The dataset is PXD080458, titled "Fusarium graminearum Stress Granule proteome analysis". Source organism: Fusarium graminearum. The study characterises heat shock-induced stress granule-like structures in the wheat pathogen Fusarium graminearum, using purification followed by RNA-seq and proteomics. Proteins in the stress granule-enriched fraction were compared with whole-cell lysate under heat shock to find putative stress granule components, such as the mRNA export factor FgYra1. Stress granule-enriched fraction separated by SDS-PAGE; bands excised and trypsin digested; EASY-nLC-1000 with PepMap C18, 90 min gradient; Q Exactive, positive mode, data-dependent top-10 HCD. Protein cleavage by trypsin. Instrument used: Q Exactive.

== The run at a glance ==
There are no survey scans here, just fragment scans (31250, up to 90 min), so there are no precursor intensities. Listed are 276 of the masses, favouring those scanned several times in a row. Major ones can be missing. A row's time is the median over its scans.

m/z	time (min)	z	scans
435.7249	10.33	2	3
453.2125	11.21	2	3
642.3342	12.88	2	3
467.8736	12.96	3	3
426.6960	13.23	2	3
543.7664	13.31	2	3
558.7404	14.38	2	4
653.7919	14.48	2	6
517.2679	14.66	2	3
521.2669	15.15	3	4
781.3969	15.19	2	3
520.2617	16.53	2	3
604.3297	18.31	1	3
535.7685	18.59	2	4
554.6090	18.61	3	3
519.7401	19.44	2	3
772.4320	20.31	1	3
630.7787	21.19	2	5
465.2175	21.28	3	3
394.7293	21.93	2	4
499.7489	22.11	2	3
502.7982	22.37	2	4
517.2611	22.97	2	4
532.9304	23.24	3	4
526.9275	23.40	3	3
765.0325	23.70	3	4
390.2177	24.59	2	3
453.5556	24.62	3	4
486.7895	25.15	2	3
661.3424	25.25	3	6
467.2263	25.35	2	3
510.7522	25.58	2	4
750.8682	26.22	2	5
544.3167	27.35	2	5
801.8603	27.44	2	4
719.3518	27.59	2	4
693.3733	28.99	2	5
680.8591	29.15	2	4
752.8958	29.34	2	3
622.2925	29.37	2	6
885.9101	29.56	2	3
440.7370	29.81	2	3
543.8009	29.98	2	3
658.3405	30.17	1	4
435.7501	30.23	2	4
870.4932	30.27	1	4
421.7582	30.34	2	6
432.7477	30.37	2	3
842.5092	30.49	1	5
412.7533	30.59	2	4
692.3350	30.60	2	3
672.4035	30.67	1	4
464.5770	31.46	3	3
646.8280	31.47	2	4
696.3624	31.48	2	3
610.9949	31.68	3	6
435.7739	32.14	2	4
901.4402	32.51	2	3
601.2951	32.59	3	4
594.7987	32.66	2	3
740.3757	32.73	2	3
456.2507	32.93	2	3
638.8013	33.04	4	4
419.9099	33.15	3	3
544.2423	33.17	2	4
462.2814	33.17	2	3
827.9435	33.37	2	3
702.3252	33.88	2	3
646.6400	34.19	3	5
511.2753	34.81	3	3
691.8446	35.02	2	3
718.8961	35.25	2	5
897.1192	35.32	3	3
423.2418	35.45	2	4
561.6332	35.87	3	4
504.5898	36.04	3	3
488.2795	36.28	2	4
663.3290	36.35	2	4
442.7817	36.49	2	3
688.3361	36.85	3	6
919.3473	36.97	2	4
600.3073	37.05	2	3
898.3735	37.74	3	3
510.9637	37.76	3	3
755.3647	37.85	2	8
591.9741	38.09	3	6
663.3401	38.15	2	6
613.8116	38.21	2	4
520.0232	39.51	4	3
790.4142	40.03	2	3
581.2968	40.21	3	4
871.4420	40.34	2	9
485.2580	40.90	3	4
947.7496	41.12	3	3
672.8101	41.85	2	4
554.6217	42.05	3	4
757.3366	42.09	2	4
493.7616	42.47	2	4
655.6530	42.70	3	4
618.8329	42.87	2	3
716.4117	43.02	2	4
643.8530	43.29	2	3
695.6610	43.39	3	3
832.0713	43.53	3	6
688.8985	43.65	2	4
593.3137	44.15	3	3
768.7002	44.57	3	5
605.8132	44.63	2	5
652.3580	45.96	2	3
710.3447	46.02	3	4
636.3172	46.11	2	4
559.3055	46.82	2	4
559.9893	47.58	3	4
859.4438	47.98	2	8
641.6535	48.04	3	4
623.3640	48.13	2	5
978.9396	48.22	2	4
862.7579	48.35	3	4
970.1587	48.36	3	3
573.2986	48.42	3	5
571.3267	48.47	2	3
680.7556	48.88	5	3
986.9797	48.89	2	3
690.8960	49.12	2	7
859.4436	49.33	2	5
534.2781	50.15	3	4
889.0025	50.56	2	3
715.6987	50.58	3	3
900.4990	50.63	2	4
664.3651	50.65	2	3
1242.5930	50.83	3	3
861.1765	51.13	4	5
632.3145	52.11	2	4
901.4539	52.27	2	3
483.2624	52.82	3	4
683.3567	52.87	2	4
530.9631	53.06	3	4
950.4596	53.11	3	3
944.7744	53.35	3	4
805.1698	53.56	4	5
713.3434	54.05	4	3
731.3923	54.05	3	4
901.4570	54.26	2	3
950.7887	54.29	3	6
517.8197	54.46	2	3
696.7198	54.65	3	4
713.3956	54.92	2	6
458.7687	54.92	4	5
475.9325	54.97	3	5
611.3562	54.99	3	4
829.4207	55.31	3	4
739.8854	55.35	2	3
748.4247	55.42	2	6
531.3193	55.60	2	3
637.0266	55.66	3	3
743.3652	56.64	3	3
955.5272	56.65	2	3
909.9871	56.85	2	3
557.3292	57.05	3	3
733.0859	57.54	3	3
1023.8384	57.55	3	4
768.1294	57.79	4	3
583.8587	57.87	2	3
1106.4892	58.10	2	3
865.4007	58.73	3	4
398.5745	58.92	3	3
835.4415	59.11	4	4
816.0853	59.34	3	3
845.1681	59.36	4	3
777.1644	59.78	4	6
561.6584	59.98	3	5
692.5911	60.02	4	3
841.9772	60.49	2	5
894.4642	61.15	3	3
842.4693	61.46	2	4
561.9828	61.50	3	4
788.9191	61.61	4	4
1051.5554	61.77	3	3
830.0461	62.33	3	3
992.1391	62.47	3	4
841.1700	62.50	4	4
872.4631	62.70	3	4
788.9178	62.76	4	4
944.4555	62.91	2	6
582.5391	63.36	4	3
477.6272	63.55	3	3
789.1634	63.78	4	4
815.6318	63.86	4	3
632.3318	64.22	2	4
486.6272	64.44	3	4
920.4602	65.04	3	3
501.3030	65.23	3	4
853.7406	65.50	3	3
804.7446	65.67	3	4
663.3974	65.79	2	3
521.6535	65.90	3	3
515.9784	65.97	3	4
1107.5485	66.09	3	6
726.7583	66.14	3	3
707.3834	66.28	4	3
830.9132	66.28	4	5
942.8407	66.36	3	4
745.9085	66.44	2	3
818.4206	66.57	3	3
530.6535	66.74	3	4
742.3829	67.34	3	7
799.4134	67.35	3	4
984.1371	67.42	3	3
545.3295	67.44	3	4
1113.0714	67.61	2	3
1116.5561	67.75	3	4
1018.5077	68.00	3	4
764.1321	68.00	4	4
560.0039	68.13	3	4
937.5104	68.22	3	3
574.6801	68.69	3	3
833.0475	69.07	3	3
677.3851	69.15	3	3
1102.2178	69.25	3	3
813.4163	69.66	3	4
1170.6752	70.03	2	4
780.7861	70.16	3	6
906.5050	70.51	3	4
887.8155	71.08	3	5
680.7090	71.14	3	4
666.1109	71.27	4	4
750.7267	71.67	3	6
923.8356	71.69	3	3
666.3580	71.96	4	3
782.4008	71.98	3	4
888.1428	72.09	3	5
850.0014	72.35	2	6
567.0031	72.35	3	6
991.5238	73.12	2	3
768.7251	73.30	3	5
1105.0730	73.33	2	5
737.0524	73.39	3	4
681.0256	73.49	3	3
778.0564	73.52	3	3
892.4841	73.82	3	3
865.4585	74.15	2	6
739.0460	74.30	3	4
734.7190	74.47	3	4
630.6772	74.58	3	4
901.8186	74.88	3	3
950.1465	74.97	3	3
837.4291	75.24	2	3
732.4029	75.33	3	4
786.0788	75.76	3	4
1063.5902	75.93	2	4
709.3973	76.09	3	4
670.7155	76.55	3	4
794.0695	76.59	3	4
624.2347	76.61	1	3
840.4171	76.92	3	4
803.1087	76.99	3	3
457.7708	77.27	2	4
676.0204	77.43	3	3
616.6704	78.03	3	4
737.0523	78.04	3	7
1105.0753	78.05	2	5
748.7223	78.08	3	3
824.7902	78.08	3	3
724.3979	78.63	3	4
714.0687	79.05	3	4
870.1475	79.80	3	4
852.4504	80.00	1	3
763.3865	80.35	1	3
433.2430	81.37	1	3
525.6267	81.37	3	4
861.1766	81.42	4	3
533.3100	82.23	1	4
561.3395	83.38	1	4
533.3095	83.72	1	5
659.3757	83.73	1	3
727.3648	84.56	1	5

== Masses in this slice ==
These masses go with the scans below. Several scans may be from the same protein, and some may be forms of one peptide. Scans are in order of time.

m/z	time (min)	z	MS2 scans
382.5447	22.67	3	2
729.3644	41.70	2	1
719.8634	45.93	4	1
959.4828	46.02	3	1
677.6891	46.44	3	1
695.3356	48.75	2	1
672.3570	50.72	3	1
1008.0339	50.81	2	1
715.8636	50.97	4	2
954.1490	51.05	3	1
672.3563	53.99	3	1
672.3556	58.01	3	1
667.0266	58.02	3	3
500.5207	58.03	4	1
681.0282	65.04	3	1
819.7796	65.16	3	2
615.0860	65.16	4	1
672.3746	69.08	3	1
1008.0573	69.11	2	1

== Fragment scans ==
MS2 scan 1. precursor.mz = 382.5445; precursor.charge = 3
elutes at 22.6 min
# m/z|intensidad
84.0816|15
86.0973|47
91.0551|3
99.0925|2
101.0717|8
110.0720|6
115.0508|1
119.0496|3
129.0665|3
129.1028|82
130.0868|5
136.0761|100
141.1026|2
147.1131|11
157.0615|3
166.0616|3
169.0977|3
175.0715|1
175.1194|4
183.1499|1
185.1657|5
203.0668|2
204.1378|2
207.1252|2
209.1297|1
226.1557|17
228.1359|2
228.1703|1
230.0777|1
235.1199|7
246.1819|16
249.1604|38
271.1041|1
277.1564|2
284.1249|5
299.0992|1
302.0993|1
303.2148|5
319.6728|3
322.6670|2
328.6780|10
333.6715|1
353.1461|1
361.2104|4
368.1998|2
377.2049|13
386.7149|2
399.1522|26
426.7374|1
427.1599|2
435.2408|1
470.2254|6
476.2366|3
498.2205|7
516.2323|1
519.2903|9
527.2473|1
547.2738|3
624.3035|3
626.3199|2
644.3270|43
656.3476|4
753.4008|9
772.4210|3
Labelled peaks:
147.1131 → y1
246.1819 → y2
361.2104 → y3
476.2366 → y4
547.2738 → y5
644.3270 → y6
322.6670 → y6++
772.4210 → y7
386.7149 → y7++
435.2408 → y8++
277.1564 → b2
129.1028 → y1-H2O
130.0868 → y1-NH3
228.1703 → y2-H2O
626.3199 → y6-H2O
249.1604 → a2
141.1026 → int PA-CO
169.0977 → int PA
226.1557 → int PK
284.1249 → int PAD
302.0993 → int ADD
399.1522 → int PADD
498.2205 → int PADDV
624.3035 → int PKPADD
84.0816 → immonium K-NH3
86.0973 → immonium L/I
136.0761 → immonium Y
Top candidate: YLPKPADDVK
How sure: 99%

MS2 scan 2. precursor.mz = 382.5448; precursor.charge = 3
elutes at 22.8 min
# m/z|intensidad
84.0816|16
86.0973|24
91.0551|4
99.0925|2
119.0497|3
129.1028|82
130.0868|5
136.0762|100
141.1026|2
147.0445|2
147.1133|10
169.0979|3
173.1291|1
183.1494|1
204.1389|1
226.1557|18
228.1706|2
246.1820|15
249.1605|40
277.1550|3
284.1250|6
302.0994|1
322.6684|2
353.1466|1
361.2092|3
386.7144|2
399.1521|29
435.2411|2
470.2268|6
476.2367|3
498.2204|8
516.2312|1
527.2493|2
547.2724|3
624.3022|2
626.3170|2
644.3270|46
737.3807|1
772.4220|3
Same precursor as scan 1 and at about the same time. The peaks in common include that scan's y3, y4, y5, y6, y6++, y7, y7++ and y8++.
Labelled peaks:
147.1133 → y1
246.1820 → y2
361.2092 → y3
476.2367 → y4
547.2724 → y5
644.3270 → y6
322.6684 → y6++
772.4220 → y7
386.7144 → y7++
435.2411 → y8++
277.1550 → b2
129.1028 → y1-H2O
130.0868 → y1-NH3
228.1706 → y2-H2O
626.3170 → y6-H2O
249.1605 → a2
141.1026 → int PA-CO
169.0979 → int PA
226.1557 → int PK
284.1250 → int PAD
302.0994 → int ADD
399.1521 → int PADD
498.2204 → int PADDV
624.3022 → int PKPADD
84.0816 → immonium K-NH3
86.0973 → immonium L/I
136.0762 → immonium Y
Top candidate: YLPKPADDVK
How sure: 99%

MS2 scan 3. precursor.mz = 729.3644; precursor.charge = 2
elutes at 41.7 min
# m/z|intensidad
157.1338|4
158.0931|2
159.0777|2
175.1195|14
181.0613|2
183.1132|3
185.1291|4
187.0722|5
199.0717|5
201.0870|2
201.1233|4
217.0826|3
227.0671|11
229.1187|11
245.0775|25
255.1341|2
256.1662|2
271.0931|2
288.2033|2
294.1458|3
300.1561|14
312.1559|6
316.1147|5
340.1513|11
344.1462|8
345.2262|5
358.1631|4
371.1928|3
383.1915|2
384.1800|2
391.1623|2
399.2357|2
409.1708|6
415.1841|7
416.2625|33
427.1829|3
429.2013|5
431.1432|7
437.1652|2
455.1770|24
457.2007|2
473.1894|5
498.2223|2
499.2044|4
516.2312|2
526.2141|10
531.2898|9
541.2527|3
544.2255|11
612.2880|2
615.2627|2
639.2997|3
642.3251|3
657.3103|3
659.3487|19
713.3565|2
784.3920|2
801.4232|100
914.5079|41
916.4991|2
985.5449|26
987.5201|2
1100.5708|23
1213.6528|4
Labelled peaks:
175.1195 → y1
288.2033 → y2
345.2262 → y3
416.2625 → y4
531.2898 → y5
659.3487 → y6
801.4232 → y8
914.5079 → y9
985.5449 → y10
1100.5708 → y11
1213.6528 → y12
245.0775 → b2
358.1631 → b3
473.1894 → b4
544.2255 → b5
657.3103 → b6
158.0931 → y1-NH3
399.2357 → y4-NH3
642.3251 → y6-NH3
713.3565 → y7-NH3
784.3920 → y8-NH3
227.0671 → b2-H2O
340.1513 → b3-H2O
455.1770 → b4-H2O
526.2141 → b5-H2O
639.2997 → b6-H2O
217.0826 → a2
516.2312 → a5
157.1338 → int AL-CO
159.0777 → int DA-CO
185.1291 → int AL
187.0722 → int DA
201.1233 → int DL-CO
229.1187 → int DL
256.1662 → int ALA
300.1561 → int LDA
344.1462 → int DLD
371.1928 → int DALA
415.1841 → int DLDA
Top candidate: EDLDALAAQDAGIR
How sure: 99%

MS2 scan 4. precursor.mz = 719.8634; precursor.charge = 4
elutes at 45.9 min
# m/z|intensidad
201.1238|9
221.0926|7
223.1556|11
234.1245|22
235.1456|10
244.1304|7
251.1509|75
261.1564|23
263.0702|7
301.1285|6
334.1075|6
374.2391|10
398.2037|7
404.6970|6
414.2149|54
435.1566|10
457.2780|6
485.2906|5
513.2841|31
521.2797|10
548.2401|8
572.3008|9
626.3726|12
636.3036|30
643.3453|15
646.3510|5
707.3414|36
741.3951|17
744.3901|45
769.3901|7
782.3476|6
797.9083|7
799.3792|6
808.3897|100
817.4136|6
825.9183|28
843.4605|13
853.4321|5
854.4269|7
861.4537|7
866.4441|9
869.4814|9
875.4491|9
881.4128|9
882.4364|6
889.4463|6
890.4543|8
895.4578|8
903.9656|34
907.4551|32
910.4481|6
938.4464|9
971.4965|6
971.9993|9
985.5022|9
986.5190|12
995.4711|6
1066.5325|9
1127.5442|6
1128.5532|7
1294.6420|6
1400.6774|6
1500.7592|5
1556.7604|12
Labelled peaks:
261.1564 → y2
374.2391 → y3
521.2797 → y4
636.3036 → y5
707.3414 → y6
808.3897 → y7
404.6970 → y7++
907.4551 → y8
1127.5442 → y10
251.1509 → b2
414.2149 → b3
513.2841 → b4
626.3726 → b5
741.3951 → b6
825.9183 → b15++
875.4491 → b16++
903.9656 → b17++
985.5022 → b18++
244.1304 → y2-NH3
457.2780 → y4-CH4SO
643.3453 → y6-CH4SO
744.3901 → y7-CH4SO
843.4605 → y8-CH4SO
889.4463 → y8-H2O
995.4711 → y19-H2O++
817.4136 → b15-NH3++
866.4441 → b16-H2O++
895.4578 → b17-NH3++
223.1556 → a2
485.2906 → a4
201.1238 → int VT
221.0926 → int GY
263.0702 → int DM(ox)
301.1285 → int HY
334.1075 → int ADM(ox)
435.1566 → int TADM(ox)
1128.5532 → y10 13C
Top candidate: IHYVLDKPPEGWTGGVGYVTADM(ox)INK
How sure: 99%

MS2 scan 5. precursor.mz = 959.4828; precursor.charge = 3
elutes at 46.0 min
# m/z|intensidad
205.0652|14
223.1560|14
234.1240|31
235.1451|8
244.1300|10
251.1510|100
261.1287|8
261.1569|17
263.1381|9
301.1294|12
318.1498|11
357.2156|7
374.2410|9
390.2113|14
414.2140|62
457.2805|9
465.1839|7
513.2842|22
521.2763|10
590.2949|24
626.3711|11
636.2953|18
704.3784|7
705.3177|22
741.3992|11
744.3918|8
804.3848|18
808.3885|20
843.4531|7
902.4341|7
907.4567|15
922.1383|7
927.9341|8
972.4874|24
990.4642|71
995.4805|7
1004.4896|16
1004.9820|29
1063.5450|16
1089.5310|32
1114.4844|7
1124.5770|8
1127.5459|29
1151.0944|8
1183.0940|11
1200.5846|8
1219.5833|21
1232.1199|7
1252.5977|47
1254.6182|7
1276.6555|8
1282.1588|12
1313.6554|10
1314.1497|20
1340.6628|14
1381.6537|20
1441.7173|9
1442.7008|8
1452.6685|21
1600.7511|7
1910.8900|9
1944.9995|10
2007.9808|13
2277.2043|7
The same neutral mass as scan 4, in a different charge state and at about the same time. Shared peaks include scan 4's b6, y2, y3, y4, y5, y7, y8 and y10.
Labelled peaks:
261.1569 → y2
374.2410 → y3
521.2763 → y4
636.2953 → y5
808.3885 → y7
907.4567 → y8
1127.5459 → y10
1340.6628 → y13
1441.7173 → y14
1910.8900 → y18
2007.9808 → y19
1004.4896 → y19++
1232.1199 → y23++
1313.6554 → y24++
251.1510 → b2
414.2140 → b3
513.2842 → b4
626.3711 → b5
741.3992 → b6
244.1300 → y2-NH3
357.2156 → y3-NH3
457.2805 → y4-CH4SO
744.3918 → y7-CH4SO
1063.5450 → y10-CH4SO
1276.6555 → y13-CH4SO
972.4874 → y19-CH4SO++
995.4805 → y19-H2O++
223.1560 → a2
235.1451 → int YV-CO
261.1287 → int M(ox)I
263.1381 → int YV
301.1294 → int HY
1314.1497 → y24++ 13C
Top candidate: IHYVLDKPPEGWTGGVGYVTADM(ox)INK
How sure: 99%

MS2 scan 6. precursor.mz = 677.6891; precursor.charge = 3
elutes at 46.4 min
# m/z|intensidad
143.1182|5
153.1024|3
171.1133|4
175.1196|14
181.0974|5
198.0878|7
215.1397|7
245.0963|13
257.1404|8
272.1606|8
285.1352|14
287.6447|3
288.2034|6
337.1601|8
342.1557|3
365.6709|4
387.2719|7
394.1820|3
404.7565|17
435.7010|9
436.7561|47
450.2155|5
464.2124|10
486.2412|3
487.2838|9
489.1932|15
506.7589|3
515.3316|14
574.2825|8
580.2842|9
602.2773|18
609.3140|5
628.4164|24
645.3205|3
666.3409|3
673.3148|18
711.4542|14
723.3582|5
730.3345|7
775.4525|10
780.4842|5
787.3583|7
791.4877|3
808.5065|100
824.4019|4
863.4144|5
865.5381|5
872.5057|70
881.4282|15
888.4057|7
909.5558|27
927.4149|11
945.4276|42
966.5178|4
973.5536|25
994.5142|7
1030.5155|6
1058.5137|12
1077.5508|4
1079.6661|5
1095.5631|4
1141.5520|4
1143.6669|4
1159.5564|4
Labelled peaks:
175.1196 → y1
288.2034 → y2
387.2719 → y3
515.3316 → y4
628.4164 → y5
775.4525 → y6
872.5057 → y7
436.7561 → y7++
973.5536 → y8
487.2838 → y8++
1143.6669 → y10
285.1352 → b2
342.1557 → b3
489.1932 → b4
602.2773 → b5
673.3148 → b6
337.1601 → b6++
730.3345 → b7
365.6709 → b7++
787.3583 → b8
394.1820 → b8++
888.4057 → b9
945.4276 → b10
1058.5137 → b11
1159.5564 → b12
580.2842 → b12++
711.4542 → y6-CH4SO
808.5065 → y7-CH4SO
404.7565 → y7-CH4SO++
909.5558 → y8-CH4SO
1079.6661 → y10-CH4SO
609.3140 → b6-CH4SO
666.3409 → b7-CH4SO
723.3582 → b8-CH4SO
824.4019 → b9-CH4SO
435.7010 → b9-H2O++
881.4282 → b10-CH4SO
927.4149 → b10-H2O
464.2124 → b10-H2O++
994.5142 → b11-CH4SO
1095.5631 → b12-CH4SO
1141.5520 → b12-H2O
257.1404 → a2
574.2825 → a5
645.3205 → a6
1030.5155 → a11
143.1182 → int GI-CO
171.1133 → int GI
215.1397 → int IT
245.0963 → int PM(ox)
272.1606 → int TGI
486.2412 → int PM(ox)LQ
Top candidate: HFGM(ox)IAGGTGITPM(ox)LQVIR
How sure: 99%

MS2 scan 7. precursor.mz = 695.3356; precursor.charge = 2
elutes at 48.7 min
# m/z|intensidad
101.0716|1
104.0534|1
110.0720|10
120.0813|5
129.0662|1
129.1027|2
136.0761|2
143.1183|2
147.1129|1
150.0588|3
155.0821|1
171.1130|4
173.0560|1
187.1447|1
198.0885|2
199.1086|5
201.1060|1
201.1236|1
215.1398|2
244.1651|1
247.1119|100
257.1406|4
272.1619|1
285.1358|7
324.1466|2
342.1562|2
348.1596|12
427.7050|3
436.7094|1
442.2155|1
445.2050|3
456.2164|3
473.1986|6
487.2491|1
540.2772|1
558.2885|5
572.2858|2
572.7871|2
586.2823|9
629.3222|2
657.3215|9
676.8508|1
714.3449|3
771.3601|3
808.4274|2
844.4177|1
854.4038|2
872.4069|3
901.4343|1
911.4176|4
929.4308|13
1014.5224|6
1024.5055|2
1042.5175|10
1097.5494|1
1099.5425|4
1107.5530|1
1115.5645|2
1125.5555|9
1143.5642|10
Labelled peaks:
150.0588 → y1
247.1119 → y2
348.1596 → y3
285.1358 → b2
342.1562 → b3
473.1986 → b4
586.2823 → b5
657.3215 → b6
714.3449 → b7
771.3601 → b8
872.4069 → b9
436.7094 → b9++
929.4308 → b10
1042.5175 → b11
1143.5642 → b12
572.2858 → b12++
324.1466 → b3-H2O
854.4038 → b9-H2O
427.7050 → b9-H2O++
911.4176 → b10-H2O
456.2164 → b10-H2O++
1024.5055 → b11-H2O
1125.5555 → b12-H2O
257.1406 → a2
445.2050 → a4
558.2885 → a5
629.3222 → a6
844.4177 → a9
901.4343 → a10
1014.5224 → a11
1115.5645 → a12
101.0716 → int AG-CO
129.0662 → int AG
143.1183 → int GI-CO
171.1130 → int GI
187.1447 → int IT-CO
199.1086 → int TP
215.1398 → int IT
272.1619 → int TGI
104.0534 → immonium M
110.0720 → immonium H
120.0813 → immonium F
572.7871 → b12++ 13C
Top candidate: HFGMIAGGTGITPM
How sure: 99%

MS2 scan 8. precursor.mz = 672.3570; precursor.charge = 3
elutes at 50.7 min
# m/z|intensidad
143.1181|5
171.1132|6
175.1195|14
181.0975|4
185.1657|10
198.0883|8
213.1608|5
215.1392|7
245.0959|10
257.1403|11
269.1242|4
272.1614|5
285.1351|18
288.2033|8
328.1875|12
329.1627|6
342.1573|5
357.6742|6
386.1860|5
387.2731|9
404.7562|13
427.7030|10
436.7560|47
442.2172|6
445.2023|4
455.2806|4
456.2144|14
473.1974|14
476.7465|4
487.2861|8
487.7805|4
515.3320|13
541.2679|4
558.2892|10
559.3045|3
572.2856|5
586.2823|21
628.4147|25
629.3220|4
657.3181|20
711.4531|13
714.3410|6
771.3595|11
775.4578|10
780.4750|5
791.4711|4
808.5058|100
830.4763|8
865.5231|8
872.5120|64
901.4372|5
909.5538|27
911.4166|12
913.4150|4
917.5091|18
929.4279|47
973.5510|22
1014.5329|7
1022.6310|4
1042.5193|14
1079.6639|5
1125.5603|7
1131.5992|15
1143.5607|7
Against scan 6, this peptide measures about 16.00 Da lighter. The peaks in common include scan 6's y2, y3, y4, y5, y6, y7, y7++ and y8. Shifted by that mass, divided by the ion's charge: scan 6's b4 to 473.1974, b5 to 586.2823, b6 to 657.3181, b6++ to 329.1627, b7 to 714.3410.
Labelled peaks:
175.1195 → y1
288.2033 → y2
387.2731 → y3
515.3320 → y4
628.4147 → y5
775.4578 → y6
872.5120 → y7
436.7560 → y7++
973.5510 → y8
285.1351 → b2
342.1573 → b3
473.1974 → b4
586.2823 → b5
657.3181 → b6
329.1627 → b6++
714.3410 → b7
357.6742 → b7++
771.3595 → b8
386.1860 → b8++
929.4279 → b10
1042.5193 → b11
1143.5607 → b12
572.2856 → b12++
711.4531 → y6-CH4SO
808.5058 → y7-CH4SO
404.7562 → y7-CH4SO++
909.5538 → y8-CH4SO
1079.6639 → y10-CH4SO
427.7030 → b9-H2O++
911.4166 → b10-H2O
456.2144 → b10-H2O++
1125.5603 → b12-H2O
257.1403 → a2
445.2023 → a4
558.2892 → a5
629.3220 → a6
901.4372 → a10
143.1181 → int GI-CO
171.1132 → int GI
215.1392 → int IT
245.0959 → int PM(ox)
272.1614 → int TGI
Top candidate: HFGMIAGGTGITPM(ox)LQVIR
How sure: 99%
Apparently also in the isolation window: VIDVSGTLAEAIR, 2+, precursor 672.38. Ions: b2 213.1608, b3 328.1875, y8 830.4763, y9 917.5091, y11 1131.5992

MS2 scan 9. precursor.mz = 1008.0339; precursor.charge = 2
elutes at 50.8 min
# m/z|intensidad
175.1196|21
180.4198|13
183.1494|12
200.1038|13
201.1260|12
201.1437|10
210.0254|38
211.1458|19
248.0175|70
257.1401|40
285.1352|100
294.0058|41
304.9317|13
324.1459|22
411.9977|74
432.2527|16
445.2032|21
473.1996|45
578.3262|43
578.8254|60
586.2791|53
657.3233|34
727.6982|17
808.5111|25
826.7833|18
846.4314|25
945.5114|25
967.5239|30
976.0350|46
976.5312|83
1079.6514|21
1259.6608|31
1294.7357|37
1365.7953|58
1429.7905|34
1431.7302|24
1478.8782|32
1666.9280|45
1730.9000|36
The same neutral mass as scan 8, in a different charge state and at about the same time. The peaks in common include scan 8's b2, b4, b5, b6 and y1.
Labelled peaks:
175.1196 → y1
1429.7905 → y14
285.1352 → b2
473.1996 → b4
586.2791 → b5
657.3233 → b6
808.5111 → y7-CH4SO
1365.7953 → y14-CH4SO
1478.8782 → y15-CH4SO
1666.9280 → y17-CH4SO
324.1459 → b3-H2O
257.1401 → a2
445.2032 → a4
976.0350 → p-CH4SO++
976.5312 → p-CH4SO++ 13C
Top candidate: HFGMIAGGTGITPM(ox)LQVIR
How sure: 90%

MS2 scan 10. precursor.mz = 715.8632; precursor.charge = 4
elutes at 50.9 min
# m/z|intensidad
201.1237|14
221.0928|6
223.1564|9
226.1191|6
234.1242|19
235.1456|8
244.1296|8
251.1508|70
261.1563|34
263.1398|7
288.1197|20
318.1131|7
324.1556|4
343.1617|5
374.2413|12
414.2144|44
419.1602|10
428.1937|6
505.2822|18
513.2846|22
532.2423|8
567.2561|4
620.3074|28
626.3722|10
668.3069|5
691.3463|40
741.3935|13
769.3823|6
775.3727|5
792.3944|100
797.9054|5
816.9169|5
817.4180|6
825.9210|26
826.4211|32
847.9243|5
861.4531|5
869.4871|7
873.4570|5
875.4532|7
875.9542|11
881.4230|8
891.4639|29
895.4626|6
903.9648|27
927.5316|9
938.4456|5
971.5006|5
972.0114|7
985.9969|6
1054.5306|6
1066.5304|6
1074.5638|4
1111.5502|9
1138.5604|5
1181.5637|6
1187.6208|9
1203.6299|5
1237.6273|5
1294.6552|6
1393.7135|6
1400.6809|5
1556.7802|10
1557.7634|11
Compared with scan 4, this peptide measures about 16.00 Da lighter. The peaks in common include that scan's b4, b5, b6, b15++, b16++, b17++, y2 and y3. Shifted by that mass: that scan's y4 to 505.2822, y5 to 620.3074, y6 to 691.3463, y7 to 792.3944, y8 to 891.4639.
Labelled peaks:
261.1563 → y2
374.2413 → y3
505.2822 → y4
620.3074 → y5
691.3463 → y6
792.3944 → y7
891.4639 → y8
1054.5306 → y9
1111.5502 → y10
251.1508 → b2
414.2144 → b3
513.2846 → b4
626.3722 → b5
741.3935 → b6
869.4871 → b7
825.9210 → b15++
875.4532 → b16++
903.9648 → b17++
244.1296 → y2-NH3
775.3727 → y7-NH3
873.4570 → y8-H2O
816.9169 → b15-H2O++
223.1564 → a2
201.1237 → int VT
221.0928 → int GY
235.1456 → int YV-CO
263.1398 → int YV
288.1197 → int TAD
318.1131 → int ADM
324.1556 → int PPE
419.1602 → int TADM
567.2561 → int PPEGW
668.3069 → int PPEGWT
817.4180 → b15-H2O++ 13C
826.4211 → b15++ 13C
875.9542 → b16++ 13C
Top candidate: IHYVLDKPPEGWTGGVGYVTADMINK
How sure: 99%

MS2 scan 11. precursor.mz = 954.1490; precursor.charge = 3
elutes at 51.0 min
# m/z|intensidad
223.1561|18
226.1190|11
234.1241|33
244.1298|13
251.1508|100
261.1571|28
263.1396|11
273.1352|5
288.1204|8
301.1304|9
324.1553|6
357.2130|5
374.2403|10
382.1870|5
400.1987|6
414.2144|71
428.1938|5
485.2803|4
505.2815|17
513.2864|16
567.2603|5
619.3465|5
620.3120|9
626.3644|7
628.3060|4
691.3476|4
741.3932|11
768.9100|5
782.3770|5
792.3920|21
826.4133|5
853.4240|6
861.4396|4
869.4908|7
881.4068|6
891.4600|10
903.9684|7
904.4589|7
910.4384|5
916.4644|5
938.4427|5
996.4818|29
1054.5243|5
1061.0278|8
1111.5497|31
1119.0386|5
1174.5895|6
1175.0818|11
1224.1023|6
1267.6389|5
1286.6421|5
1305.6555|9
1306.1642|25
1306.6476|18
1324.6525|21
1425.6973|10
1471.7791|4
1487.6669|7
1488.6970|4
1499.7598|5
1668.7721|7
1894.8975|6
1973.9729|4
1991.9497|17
Same neutral mass as scan 10, at another charge and at about the same time. Recurring here: that scan's y3, y4, y5, y6, y7, y8, y9 and y10.
Labelled peaks:
261.1571 → y2
374.2403 → y3
505.2815 → y4
620.3120 → y5
691.3476 → y6
792.3920 → y7
891.4600 → y8
1054.5243 → y9
1111.5497 → y10
1267.6389 → y12
1324.6525 → y13
1425.6973 → y14
1894.8975 → y18
1991.9497 → y19
996.4818 → y19++
1174.5895 → y22++
1224.1023 → y23++
1305.6555 → y24++
251.1508 → b2
414.2144 → b3
513.2864 → b4
626.3644 → b5
741.3932 → b6
869.4908 → b7
768.9100 → b13++
903.9684 → b17++
244.1298 → y2-NH3
357.2130 → y3-NH3
1306.6476 → y13-H2O
1973.9729 → y19-H2O
223.1561 → a2
263.1396 → int YV
273.1352 → int HY-CO
288.1204 → int TAD
301.1304 → int HY
324.1553 → int PPE
400.1987 → int HYV
567.2603 → int PPEGW
1175.0818 → y22++ 13C
1306.1642 → y24++ 13C
Top candidate: IHYVLDKPPEGWTGGVGYVTADMINK
How sure: 99%

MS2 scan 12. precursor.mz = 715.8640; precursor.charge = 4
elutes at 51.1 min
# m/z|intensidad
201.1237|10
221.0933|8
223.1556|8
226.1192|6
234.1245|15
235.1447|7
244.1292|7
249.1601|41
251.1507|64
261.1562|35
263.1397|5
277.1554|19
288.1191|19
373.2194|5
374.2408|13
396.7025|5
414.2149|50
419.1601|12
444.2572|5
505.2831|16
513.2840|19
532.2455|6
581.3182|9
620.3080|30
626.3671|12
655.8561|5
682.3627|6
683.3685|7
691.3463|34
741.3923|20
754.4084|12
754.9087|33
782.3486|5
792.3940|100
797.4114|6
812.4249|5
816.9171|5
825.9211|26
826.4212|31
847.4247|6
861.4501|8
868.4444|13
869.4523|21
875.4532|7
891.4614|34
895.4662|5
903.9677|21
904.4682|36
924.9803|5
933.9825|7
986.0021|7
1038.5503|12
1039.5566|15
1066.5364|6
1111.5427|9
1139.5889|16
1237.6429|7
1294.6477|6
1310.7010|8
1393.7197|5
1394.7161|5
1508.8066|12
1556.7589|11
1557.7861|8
Same neutral mass as scan 11, in a different charge state and at about the same time. Shared peaks include scan 11's y2, y3, y4, y5, y6, y7, y8 and y10.
Labelled peaks:
261.1562 → y2
374.2408 → y3
505.2831 → y4
620.3080 → y5
691.3463 → y6
792.3940 → y7
396.7025 → y7++
891.4614 → y8
1111.5427 → y10
251.1507 → b2
414.2149 → b3
513.2840 → b4
626.3671 → b5
741.3923 → b6
797.4114 → b14++
825.9211 → b15++
875.4532 → b16++
903.9677 → b17++
244.1292 → y2-NH3
816.9171 → b15-H2O++
223.1556 → a2
201.1237 → int VT
221.0933 → int GY
235.1447 → int YV-CO
263.1397 → int YV
288.1191 → int TAD
419.1601 → int TADM
826.4212 → b15++ 13C
904.4682 → b17++ 13C
Top candidate: IHYVLDKPPEGWTGGVGYVTADMINK
How sure: 99%
Apparently also in the isolation window: YLEAGTPTGLTGLWTHATPR, 3+, precursor 714.70. Ions: b2 277.1554, y3 373.2194, y4 444.2572, y5 581.3182, y6 682.3627, y7 868.4444, y9 1038.5503

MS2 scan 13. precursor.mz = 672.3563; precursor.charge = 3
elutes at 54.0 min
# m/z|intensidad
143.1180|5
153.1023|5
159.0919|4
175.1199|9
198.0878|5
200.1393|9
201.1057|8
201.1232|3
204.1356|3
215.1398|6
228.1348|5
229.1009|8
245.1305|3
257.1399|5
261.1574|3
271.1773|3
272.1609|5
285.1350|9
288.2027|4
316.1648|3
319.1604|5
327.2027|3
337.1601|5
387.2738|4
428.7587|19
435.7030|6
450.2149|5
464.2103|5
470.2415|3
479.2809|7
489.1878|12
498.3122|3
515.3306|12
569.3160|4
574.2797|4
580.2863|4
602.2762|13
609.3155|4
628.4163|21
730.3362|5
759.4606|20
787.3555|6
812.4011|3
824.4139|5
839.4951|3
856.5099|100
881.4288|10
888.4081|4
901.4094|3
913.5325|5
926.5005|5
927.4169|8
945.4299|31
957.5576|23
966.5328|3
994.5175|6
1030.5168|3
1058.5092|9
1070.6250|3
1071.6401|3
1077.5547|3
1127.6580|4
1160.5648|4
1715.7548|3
Same precursor as scan 8, but 3 min later. A modification may sit on another residue here, which would move the fragments between the two sites. The peaks in common include that scan's b2, y1, y2, y3, y4 and y5.
Labelled peaks:
175.1199 → y1
288.2027 → y2
387.2738 → y3
515.3306 → y4
628.4163 → y5
759.4606 → y6
856.5099 → y7
428.7587 → y7++
957.5576 → y8
479.2809 → y8++
1070.6250 → y9
1127.6580 → y10
285.1350 → b2
489.1878 → b4
602.2762 → b5
337.1601 → b6++
730.3362 → b7
787.3555 → b8
888.4081 → b9
945.4299 → b10
1058.5092 → b11
580.2863 → b12++
271.1773 → y2-NH3
498.3122 → y4-NH3
839.4951 → y7-NH3
609.3155 → b6-CH4SO
435.7030 → b9-H2O++
881.4288 → b10-CH4SO
927.4169 → b10-H2O
464.2103 → b10-H2O++
994.5175 → b11-CH4SO
257.1399 → a2
574.2797 → a5
1030.5168 → a11
200.1393 → int QV-CO
201.1057 → int PM-CO
215.1398 → int IT
228.1348 → int QV
229.1009 → int PM
245.1305 → int ML
272.1609 → int TGI
470.2415 → int PMLQ
569.3160 → int PMLQV
Top candidate: HFGM(ox)IAGGTGITPMLQVIR
How sure: 99%

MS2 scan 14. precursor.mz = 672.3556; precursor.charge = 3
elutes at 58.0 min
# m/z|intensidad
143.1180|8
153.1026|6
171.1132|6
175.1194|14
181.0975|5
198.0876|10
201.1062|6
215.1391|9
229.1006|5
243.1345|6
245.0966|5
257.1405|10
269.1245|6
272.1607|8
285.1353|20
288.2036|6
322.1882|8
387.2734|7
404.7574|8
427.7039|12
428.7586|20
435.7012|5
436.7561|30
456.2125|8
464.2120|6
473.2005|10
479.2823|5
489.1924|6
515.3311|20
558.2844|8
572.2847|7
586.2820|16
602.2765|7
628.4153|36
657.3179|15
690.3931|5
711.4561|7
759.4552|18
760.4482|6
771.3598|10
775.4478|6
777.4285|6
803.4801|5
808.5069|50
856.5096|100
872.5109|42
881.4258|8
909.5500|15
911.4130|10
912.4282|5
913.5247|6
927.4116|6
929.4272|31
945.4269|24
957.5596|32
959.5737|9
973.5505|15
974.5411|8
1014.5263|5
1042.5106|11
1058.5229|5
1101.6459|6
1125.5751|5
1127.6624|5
Same precursor as scan 13, but 4 min later. A modification may sit on another residue here, which would move the fragments between the two sites. Shared peaks include that scan's b2, y1, y2, y3, y4 and y5.
Labelled peaks:
175.1194 → y1
288.2036 → y2
387.2734 → y3
515.3311 → y4
628.4153 → y5
775.4478 → y6
872.5109 → y7
436.7561 → y7++
973.5505 → y8
285.1353 → b2
473.2005 → b4
586.2820 → b5
657.3179 → b6
771.3598 → b8
929.4272 → b10
1042.5106 → b11
572.2847 → b12++
711.4561 → y6-CH4SO
808.5069 → y7-CH4SO
404.7574 → y7-CH4SO++
909.5500 → y8-CH4SO
427.7039 → b9-H2O++
911.4130 → b10-H2O
456.2125 → b10-H2O++
257.1405 → a2
558.2844 → a5
1014.5263 → a11
143.1180 → int GI-CO
171.1132 → int GI
215.1391 → int IT
245.0966 → int PM(ox)
272.1607 → int TGI
Top candidate: HFGMIAGGTGITPM(ox)LQVIR
How sure: 75%
Other contenders: HFGM(ox)IAGGTGITPMLQVIR (confidence 25%)
The fragments leave the site open.

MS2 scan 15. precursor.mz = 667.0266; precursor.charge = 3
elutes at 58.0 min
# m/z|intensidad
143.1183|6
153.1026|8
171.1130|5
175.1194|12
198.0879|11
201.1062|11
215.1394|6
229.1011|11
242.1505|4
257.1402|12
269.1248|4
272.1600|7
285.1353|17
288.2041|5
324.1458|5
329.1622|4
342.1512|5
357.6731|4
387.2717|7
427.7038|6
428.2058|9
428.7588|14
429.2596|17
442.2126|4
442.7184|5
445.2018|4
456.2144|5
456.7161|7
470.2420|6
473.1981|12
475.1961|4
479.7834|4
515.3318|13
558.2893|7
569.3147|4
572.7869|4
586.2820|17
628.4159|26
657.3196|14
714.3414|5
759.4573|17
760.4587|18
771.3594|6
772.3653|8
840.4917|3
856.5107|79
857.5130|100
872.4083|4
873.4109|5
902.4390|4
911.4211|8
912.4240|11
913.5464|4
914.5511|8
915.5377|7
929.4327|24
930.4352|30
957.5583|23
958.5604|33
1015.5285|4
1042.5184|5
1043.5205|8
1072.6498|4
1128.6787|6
Compared with scan 13, the neutral mass is about 15.99 Da lighter. Recurring here: that scan's y2, y3, y4, y5, y6, y7, y7++ and y8. Moved by the same mass, divided by the ion's charge: scan 13's b4 to 473.1981, b5 to 586.2820, b6++ to 329.1622, b7 to 714.3414, b8 to 771.3594.
Labelled peaks:
175.1194 → y1
288.2041 → y2
387.2717 → y3
515.3318 → y4
628.4159 → y5
759.4573 → y6
856.5107 → y7
428.7588 → y7++
957.5583 → y8
285.1353 → b2
473.1981 → b4
586.2820 → b5
657.3196 → b6
329.1622 → b6++
714.3414 → b7
357.6731 → b7++
771.3594 → b8
872.4083 → b9
929.4327 → b10
1042.5184 → b11
324.1458 → b3-H2O
427.7038 → b9-H2O++
911.4211 → b10-H2O
456.2144 → b10-H2O++
257.1402 → a2
445.2018 → a4
558.2893 → a5
143.1183 → int GI-CO
171.1130 → int GI
201.1062 → int PM-CO
215.1394 → int IT
229.1011 → int PM
242.1505 → int LQ
272.1600 → int TGI
470.2420 → int PMLQ
569.3147 → int PMLQV
Top candidate: HFGMIAGGTGITPMLQVIR
How sure: 99%

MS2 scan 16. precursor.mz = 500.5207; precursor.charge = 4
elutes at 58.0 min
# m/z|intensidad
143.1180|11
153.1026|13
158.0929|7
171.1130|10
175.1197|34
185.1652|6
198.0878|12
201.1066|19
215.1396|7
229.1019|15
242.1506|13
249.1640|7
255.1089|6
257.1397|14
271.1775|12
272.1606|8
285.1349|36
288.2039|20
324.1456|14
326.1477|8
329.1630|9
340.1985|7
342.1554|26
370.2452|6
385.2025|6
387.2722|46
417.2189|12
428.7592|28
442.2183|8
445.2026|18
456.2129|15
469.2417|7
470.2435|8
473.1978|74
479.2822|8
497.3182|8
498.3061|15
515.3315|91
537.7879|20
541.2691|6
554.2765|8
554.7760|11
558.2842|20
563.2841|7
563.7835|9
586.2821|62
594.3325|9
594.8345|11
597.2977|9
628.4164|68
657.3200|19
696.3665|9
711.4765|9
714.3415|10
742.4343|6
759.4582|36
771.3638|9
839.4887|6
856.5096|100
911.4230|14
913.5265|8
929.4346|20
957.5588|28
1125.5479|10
The same neutral mass as scan 15, in a different charge state and at about the same time. Shared peaks include scan 15's y2, y3, y4, y5, y6, y7, y7++ and y8.
Labelled peaks:
175.1197 → y1
288.2039 → y2
387.2722 → y3
515.3315 → y4
628.4164 → y5
759.4582 → y6
856.5096 → y7
428.7592 → y7++
957.5588 → y8
479.2822 → y8++
285.1349 → b2
342.1554 → b3
473.1978 → b4
586.2821 → b5
657.3200 → b6
329.1630 → b6++
714.3415 → b7
771.3638 → b8
929.4346 → b10
158.0929 → y1-NH3
271.1775 → y2-NH3
370.2452 → y3-NH3
497.3182 → y4-H2O
498.3061 → y4-NH3
742.4343 → y6-NH3
839.4887 → y7-NH3
324.1456 → b3-H2O
911.4230 → b10-H2O
456.2129 → b10-H2O++
1125.5479 → b12-H2O
563.2841 → b12-H2O++
257.1397 → a2
445.2026 → a4
558.2842 → a5
143.1180 → int GI-CO
171.1130 → int GI
201.1066 → int PM-CO
215.1396 → int IT
229.1019 → int PM
242.1506 → int LQ
272.1606 → int TGI
470.2435 → int PMLQ
563.7835 → b12-H2O++ 13C
Top candidate: HFGMIAGGTGITPMLQVIR
How sure: 99%

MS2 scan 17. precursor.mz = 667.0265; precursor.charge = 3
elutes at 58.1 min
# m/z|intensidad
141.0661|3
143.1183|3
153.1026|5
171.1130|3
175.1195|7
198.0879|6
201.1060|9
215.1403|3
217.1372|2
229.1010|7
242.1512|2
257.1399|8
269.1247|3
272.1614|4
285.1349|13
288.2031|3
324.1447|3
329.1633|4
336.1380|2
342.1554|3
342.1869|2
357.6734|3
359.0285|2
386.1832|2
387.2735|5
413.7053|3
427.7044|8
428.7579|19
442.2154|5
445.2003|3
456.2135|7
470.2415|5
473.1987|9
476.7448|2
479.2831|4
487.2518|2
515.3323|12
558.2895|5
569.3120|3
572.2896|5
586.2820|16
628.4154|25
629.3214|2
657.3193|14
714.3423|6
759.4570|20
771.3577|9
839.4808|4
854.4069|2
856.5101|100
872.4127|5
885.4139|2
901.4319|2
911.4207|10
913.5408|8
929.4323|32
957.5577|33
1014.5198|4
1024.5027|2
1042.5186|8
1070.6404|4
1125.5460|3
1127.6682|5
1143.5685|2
Same precursor as scan 15 and at about the same time. Shared peaks include scan 15's y2, y3, y4, y5, y6, y7, y7++ and y8.
Labelled peaks:
175.1195 → y1
288.2031 → y2
387.2735 → y3
515.3323 → y4
628.4154 → y5
759.4570 → y6
856.5101 → y7
428.7579 → y7++
957.5577 → y8
479.2831 → y8++
1070.6404 → y9
1127.6682 → y10
285.1349 → b2
342.1554 → b3
473.1987 → b4
586.2820 → b5
657.3193 → b6
329.1633 → b6++
714.3423 → b7
357.6734 → b7++
771.3577 → b8
386.1832 → b8++
872.4127 → b9
929.4323 → b10
1042.5186 → b11
1143.5685 → b12
572.2896 → b12++
839.4808 → y7-NH3
324.1447 → b3-H2O
854.4069 → b9-H2O
427.7044 → b9-H2O++
911.4207 → b10-H2O
456.2135 → b10-H2O++
1024.5027 → b11-H2O
1125.5460 → b12-H2O
257.1399 → a2
445.2003 → a4
558.2895 → a5
629.3214 → a6
901.4319 → a10
1014.5198 → a11
143.1183 → int GI-CO
171.1130 → int GI
201.1060 → int PM-CO
215.1403 → int IT
229.1010 → int PM
242.1512 → int LQ
272.1614 → int TGI
336.1380 → int FGM
342.1869 → int PML
470.2415 → int PMLQ
569.3120 → int PMLQV
Top candidate: HFGMIAGGTGITPMLQVIR
How sure: 99%

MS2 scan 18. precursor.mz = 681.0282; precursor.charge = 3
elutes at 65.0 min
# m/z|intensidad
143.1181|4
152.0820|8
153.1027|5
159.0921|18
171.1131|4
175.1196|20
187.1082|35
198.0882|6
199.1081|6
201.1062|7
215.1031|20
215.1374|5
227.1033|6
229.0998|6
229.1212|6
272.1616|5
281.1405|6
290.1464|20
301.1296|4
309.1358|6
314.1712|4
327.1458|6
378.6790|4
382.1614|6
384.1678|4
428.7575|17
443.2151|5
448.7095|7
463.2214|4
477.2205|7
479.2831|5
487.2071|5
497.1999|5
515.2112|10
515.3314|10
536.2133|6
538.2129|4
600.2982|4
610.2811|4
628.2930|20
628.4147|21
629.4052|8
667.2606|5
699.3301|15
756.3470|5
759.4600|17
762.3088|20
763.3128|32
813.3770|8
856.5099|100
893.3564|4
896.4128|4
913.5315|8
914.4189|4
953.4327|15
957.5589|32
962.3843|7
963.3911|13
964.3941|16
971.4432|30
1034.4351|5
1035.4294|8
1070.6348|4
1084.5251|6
Relative to scan 15, this peptide measures about 42.00 Da heavier. Recurring here: that scan's y1, y4, y5, y6, y7, y7++ and y8. Shifted by that mass: scan 15's b2 to 327.1458, b4 to 515.2112, b5 to 628.2930, b6 to 699.3301, b7 to 756.3470.
Labelled peaks:
175.1196 → y1
515.3314 → y4
628.4147 → y5
759.4600 → y6
856.5099 → y7
428.7575 → y7++
957.5589 → y8
479.2831 → y8++
1070.6348 → y9
327.1458 → b2
384.1678 → b3
515.2112 → b4
628.2930 → b5
699.3301 → b6
756.3470 → b7
378.6790 → b7++
813.3770 → b8
914.4189 → b9
971.4432 → b10
1084.5251 → b11
309.1358 → b2-H2O
497.1999 → b4-H2O
610.2811 → b5-H2O
896.4128 → b9-H2O
448.7095 → b9-H2O++
953.4327 → b10-H2O
477.2205 → b10-H2O++
152.0820 → a1
600.2982 → a5
143.1181 → int GI-CO
171.1131 → int GI
199.1081 → int TP
201.1062 → int PM-CO
215.1374 → int IT
229.0998 → int PM
272.1616 → int TGI
Top candidate: (ac)-HFGMIAGGTGITPMLQVIR
How sure: 85%
Other contenders: another sequence or form (confidence 15%)

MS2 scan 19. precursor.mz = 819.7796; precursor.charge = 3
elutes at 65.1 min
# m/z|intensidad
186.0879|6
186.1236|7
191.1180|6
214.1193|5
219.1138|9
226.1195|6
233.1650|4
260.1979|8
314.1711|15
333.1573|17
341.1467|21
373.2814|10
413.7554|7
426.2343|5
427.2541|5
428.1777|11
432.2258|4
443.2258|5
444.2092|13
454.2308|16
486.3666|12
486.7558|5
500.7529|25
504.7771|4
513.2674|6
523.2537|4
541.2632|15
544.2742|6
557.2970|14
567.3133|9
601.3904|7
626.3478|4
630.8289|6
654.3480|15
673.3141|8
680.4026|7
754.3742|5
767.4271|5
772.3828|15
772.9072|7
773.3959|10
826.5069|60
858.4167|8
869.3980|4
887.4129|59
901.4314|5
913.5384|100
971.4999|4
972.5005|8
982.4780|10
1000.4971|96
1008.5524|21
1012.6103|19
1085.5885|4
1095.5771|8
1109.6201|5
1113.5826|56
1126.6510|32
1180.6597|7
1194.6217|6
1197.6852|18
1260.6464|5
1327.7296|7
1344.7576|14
Labelled peaks:
260.1979 → y2
373.2814 → y3
486.3666 → y4
601.3904 → y5
826.5069 → y7
413.7554 → y7++
913.5384 → y8
1012.6103 → y9
1126.6510 → y10
1197.6852 → y11
1344.7576 → y12
443.2258 → b5
544.2742 → b6
673.3141 → b7
772.3828 → b8
887.4129 → b9
444.2092 → b9++
1000.4971 → b10
500.7529 → b10++
1113.5826 → b11
557.2970 → b11++
1260.6464 → b12
630.8289 → b12++
772.9072 → b15++
1109.6201 → y10-NH3
1180.6597 → y11-NH3
1327.7296 → y12-NH3
754.3742 → b8-H2O
869.3980 → b9-H2O
982.4780 → b10-H2O
1095.5771 → b11-H2O
972.5005 → a10
1085.5885 → a11
186.0879 → int AN
186.1236 → int NV-CO
191.1180 → int FA-CO
214.1193 → int NV
219.1138 → int FA
226.1195 → int PQ
333.1573 → int FAN
341.1467 → int PQD
428.1777 → int SPQD
432.2258 → int FANV
454.2308 → int PQDI
567.3133 → int PQDIL
680.4026 → int PQDILL
Top candidate: AAGDKTEVDLIFANVSPQDILLK
How sure: 99%

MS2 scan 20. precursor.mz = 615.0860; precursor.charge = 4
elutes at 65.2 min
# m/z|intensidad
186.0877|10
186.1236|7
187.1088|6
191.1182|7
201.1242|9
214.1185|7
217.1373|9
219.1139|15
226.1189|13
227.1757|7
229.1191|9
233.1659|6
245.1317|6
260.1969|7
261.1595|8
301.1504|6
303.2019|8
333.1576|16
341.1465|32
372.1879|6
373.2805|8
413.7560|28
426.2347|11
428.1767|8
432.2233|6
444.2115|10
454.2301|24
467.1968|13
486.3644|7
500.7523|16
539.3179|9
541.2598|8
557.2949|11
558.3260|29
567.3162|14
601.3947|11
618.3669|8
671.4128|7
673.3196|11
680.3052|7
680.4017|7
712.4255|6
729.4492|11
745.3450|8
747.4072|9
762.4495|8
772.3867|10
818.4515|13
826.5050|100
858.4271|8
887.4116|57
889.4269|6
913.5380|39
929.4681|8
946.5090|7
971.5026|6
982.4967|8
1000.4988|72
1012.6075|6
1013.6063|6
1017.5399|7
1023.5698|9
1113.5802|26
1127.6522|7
The same neutral mass as scan 19, in a different charge state and at about the same time. Recurring here: scan 19's y2, y3, y4, y5, y7, y7++, y8 and y9.
Labelled peaks:
260.1969 → y2
373.2805 → y3
486.3644 → y4
601.3947 → y5
729.4492 → y6
826.5050 → y7
413.7560 → y7++
913.5380 → y8
1012.6075 → y9
673.3196 → b7
772.3867 → b8
887.4116 → b9
444.2115 → b9++
1000.4988 → b10
500.7523 → b10++
1113.5802 → b11
557.2949 → b11++
712.4255 → y6-NH3
186.0877 → int AN
186.1236 → int NV-CO
187.1088 → int VS
191.1182 → int FA-CO
201.1242 → int EV-CO
214.1185 → int NV
219.1139 → int FA
226.1189 → int PQ
227.1757 → int LI
229.1191 → int EV
233.1659 → int IF-CO
261.1595 → int IF
301.1504 → int GDK
333.1576 → int FAN
341.1465 → int PQD
372.1879 → int AGDK
428.1767 → int SPQD
432.2233 → int FANV
454.2301 → int PQDI
567.3162 → int PQDIL
680.4017 → int PQDILL
1013.6063 → y9 13C
Top candidate: AAGDKTEVDLIFANVSPQDILLK
How sure: 99%

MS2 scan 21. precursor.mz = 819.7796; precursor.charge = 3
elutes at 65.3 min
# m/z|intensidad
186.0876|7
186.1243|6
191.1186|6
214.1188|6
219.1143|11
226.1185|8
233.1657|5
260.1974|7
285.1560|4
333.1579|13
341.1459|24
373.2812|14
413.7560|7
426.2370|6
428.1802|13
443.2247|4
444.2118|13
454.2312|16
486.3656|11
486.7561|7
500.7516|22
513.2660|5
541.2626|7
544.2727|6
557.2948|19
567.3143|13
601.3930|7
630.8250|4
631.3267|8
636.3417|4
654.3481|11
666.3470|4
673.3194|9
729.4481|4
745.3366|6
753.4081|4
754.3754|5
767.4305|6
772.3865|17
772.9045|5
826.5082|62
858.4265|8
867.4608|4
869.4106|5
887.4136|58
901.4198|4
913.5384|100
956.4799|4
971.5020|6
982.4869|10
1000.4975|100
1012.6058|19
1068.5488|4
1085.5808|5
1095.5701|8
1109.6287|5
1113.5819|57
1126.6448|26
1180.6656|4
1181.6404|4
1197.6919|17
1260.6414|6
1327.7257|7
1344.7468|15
Same precursor as scan 19 and at about the same time. Shared peaks include scan 19's y5, y7, y7++, y8, y9, y10, y11 and y12.
Labelled peaks:
260.1974 → y2
373.2812 → y3
486.3656 → y4
601.3930 → y5
729.4481 → y6
826.5082 → y7
413.7560 → y7++
913.5384 → y8
1012.6058 → y9
1126.6448 → y10
1197.6919 → y11
1344.7468 → y12
443.2247 → b5
544.2727 → b6
673.3194 → b7
772.3865 → b8
887.4136 → b9
444.2118 → b9++
1000.4975 → b10
500.7516 → b10++
1113.5819 → b11
557.2948 → b11++
1260.6414 → b12
630.8250 → b12++
666.3470 → b13++
772.9045 → b15++
1109.6287 → y10-NH3
1180.6656 → y11-NH3
1327.7257 → y12-NH3
754.3754 → b8-H2O
869.4106 → b9-H2O
982.4869 → b10-H2O
1095.5701 → b11-H2O
1085.5808 → a11
186.0876 → int AN
186.1243 → int NV-CO
191.1186 → int FA-CO
214.1188 → int NV
219.1143 → int FA
226.1185 → int PQ
285.1560 → int ANV
333.1579 → int FAN
341.1459 → int PQD
428.1802 → int SPQD
454.2312 → int PQDI
567.3143 → int PQDIL
Top candidate: AAGDKTEVDLIFANVSPQDILLK
How sure: 99%

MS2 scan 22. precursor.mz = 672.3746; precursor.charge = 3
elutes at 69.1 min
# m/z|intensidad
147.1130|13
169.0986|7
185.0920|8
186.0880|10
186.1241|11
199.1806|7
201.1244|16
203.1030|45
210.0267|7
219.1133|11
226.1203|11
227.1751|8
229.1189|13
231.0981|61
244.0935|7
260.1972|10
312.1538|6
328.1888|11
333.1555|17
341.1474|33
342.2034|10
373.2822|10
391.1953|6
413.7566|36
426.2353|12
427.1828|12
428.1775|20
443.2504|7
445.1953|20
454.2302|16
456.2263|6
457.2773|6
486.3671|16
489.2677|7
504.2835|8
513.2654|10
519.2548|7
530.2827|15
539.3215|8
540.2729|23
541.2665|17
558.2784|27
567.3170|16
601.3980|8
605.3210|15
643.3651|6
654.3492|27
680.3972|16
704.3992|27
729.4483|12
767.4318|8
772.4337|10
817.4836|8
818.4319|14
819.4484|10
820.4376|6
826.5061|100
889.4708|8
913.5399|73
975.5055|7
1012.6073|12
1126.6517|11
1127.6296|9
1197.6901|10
Compared with scan 20, the neutral mass is about 442.21 Da lighter. Recurring here: that scan's y3, y4, y5, y6, y7, y7++, y8 and y9. Shifted by that mass: that scan's b9 to 445.1953 (b4 here), b10 to 558.2784 (b5 here).
Labelled peaks:
147.1130 → y1
260.1972 → y2
373.2822 → y3
486.3671 → y4
601.3980 → y5
729.4483 → y6
826.5061 → y7
413.7566 → y7++
913.5399 → y8
457.2773 → y8++
1012.6073 → y9
1126.6517 → y10
1197.6901 → y11
231.0981 → b2
445.1953 → b4
558.2784 → b5
818.4319 → b7
889.4708 → b8
312.1538 → b3-H2O
427.1828 → b4-H2O
540.2729 → b5-H2O
203.1030 → a2
530.2827 → a5
185.0920 → int SP
186.0880 → int AN
199.1806 → int LI-CO
201.1244 → int EV-CO
219.1133 → int FA
226.1203 → int PQ
227.1751 → int LI
229.1189 → int EV
244.0935 → int QD
328.1888 → int VDL
333.1555 → int FAN
341.1474 → int PQD
342.2034 → int DLI
428.1775 → int SPQD
454.2302 → int PQDI
567.3170 → int PQDIL
680.3972 → int PQDILL
Top candidate: TEVDLIFANVSPQDILLK
How sure: 99%

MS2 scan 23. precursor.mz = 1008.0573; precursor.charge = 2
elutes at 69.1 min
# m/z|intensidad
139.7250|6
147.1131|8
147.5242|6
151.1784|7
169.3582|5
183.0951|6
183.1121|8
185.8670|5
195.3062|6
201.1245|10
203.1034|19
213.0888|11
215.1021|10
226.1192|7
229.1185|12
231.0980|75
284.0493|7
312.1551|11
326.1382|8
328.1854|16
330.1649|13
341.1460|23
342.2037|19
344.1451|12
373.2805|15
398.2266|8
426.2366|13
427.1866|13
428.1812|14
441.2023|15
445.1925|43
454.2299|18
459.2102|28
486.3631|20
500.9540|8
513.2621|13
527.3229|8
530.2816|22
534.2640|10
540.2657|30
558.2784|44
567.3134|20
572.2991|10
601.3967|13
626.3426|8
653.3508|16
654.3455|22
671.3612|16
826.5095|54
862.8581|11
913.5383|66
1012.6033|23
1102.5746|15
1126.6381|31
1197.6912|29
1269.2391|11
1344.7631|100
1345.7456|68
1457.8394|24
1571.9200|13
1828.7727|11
The same neutral mass as scan 22, in a different charge state and at about the same time. The peaks in common include that scan's y3, y4, y5, y7, y8, y9, y10 and y11.
Labelled peaks:
147.1131 → y1
373.2805 → y3
486.3631 → y4
601.3967 → y5
826.5095 → y7
913.5383 → y8
1012.6033 → y9
1126.6381 → y10
1197.6912 → y11
1344.7631 → y12
1457.8394 → y13
231.0980 → b2
330.1649 → b3
445.1925 → b4
558.2784 → b5
671.3612 → b6
1102.5746 → b10
213.0888 → b2-H2O
312.1551 → b3-H2O
427.1866 → b4-H2O
540.2657 → b5-H2O
653.3508 → b6-H2O
203.1034 → a2
530.2816 → a5
201.1245 → int EV-CO
215.1021 → int VD
226.1192 → int PQ
229.1185 → int EV
326.1382 → int EVD-H2O
328.1854 → int VDL
341.1460 → int PQD
342.2037 → int DLI
344.1451 → int EVD
428.1812 → int SPQD
454.2299 → int PQDI
567.3134 → int PQDIL
Top candidate: TEVDLIFANVSPQDILLK
How sure: 99%

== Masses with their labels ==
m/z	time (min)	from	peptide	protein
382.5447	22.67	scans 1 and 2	YLPKPADDVK	NADH-cytochrome b5 reductase (A0A2H3FXS3)
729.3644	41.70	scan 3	EDLDALAAQDAGIR	NADH-cytochrome b5 reductase (A0A2H3FXS3)
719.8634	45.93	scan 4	IHYVLDKPPEGWTGGVGYVTADM(ox)INK	NADH-cytochrome b5 reductase (A0A2H3FXS3)
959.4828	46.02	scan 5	IHYVLDKPPEGWTGGVGYVTADM(ox)INK	NADH-cytochrome b5 reductase (A0A2H3FXS3)
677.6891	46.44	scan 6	HFGM(ox)IAGGTGITPM(ox)LQVIR	NADH-cytochrome b5 reductase (A0A2H3FXS3)
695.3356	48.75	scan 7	HFGMIAGGTGITPM	NADH-cytochrome b5 reductase (A0A2H3FXS3)
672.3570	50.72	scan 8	HFGMIAGGTGITPM(ox)LQVIR	NADH-cytochrome b5 reductase (A0A2H3FXS3)
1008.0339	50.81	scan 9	HFGMIAGGTGITPM(ox)LQVIR	NADH-cytochrome b5 reductase (A0A2H3FXS3)
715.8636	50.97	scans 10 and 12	IHYVLDKPPEGWTGGVGYVTADMINK	NADH-cytochrome b5 reductase (A0A2H3FXS3)
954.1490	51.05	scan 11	IHYVLDKPPEGWTGGVGYVTADMINK	NADH-cytochrome b5 reductase (A0A2H3FXS3)
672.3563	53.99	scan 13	HFGM(ox)IAGGTGITPMLQVIR	NADH-cytochrome b5 reductase (A0A2H3FXS3)
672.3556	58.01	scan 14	HFGMIAGGTGITPM(ox)LQVIR (site uncertain)	NADH-cytochrome b5 reductase (A0A2H3FXS3)
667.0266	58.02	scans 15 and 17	HFGMIAGGTGITPMLQVIR	NADH-cytochrome b5 reductase (A0A2H3FXS3)
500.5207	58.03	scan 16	HFGMIAGGTGITPMLQVIR	NADH-cytochrome b5 reductase (A0A2H3FXS3)
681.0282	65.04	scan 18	(ac)-HFGMIAGGTGITPMLQVIR	NADH-cytochrome b5 reductase (A0A2H3FXS3)
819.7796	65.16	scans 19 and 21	AAGDKTEVDLIFANVSPQDILLK	NADH-cytochrome b5 reductase (A0A2H3FXS3)
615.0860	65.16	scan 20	AAGDKTEVDLIFANVSPQDILLK	NADH-cytochrome b5 reductase (A0A2H3FXS3)
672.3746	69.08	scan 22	TEVDLIFANVSPQDILLK	NADH-cytochrome b5 reductase (A0A2H3FXS3)
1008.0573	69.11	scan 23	TEVDLIFANVSPQDILLK	NADH-cytochrome b5 reductase (A0A2H3FXS3)

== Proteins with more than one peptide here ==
- Scans 1, 2, 3, 4, 5, 6, 7, 8, 9, 10, 11, 12, 13, 14, 15, 16, 17, 18, 19, 20, 21, 22 and 23: 7 peptides of NADH-cytochrome b5 reductase (FUG_LOCUS245042, A0A2H3FXS3, Gibberella zeae). These scans cover residues 179-197 and 204-276 of its 314 residues.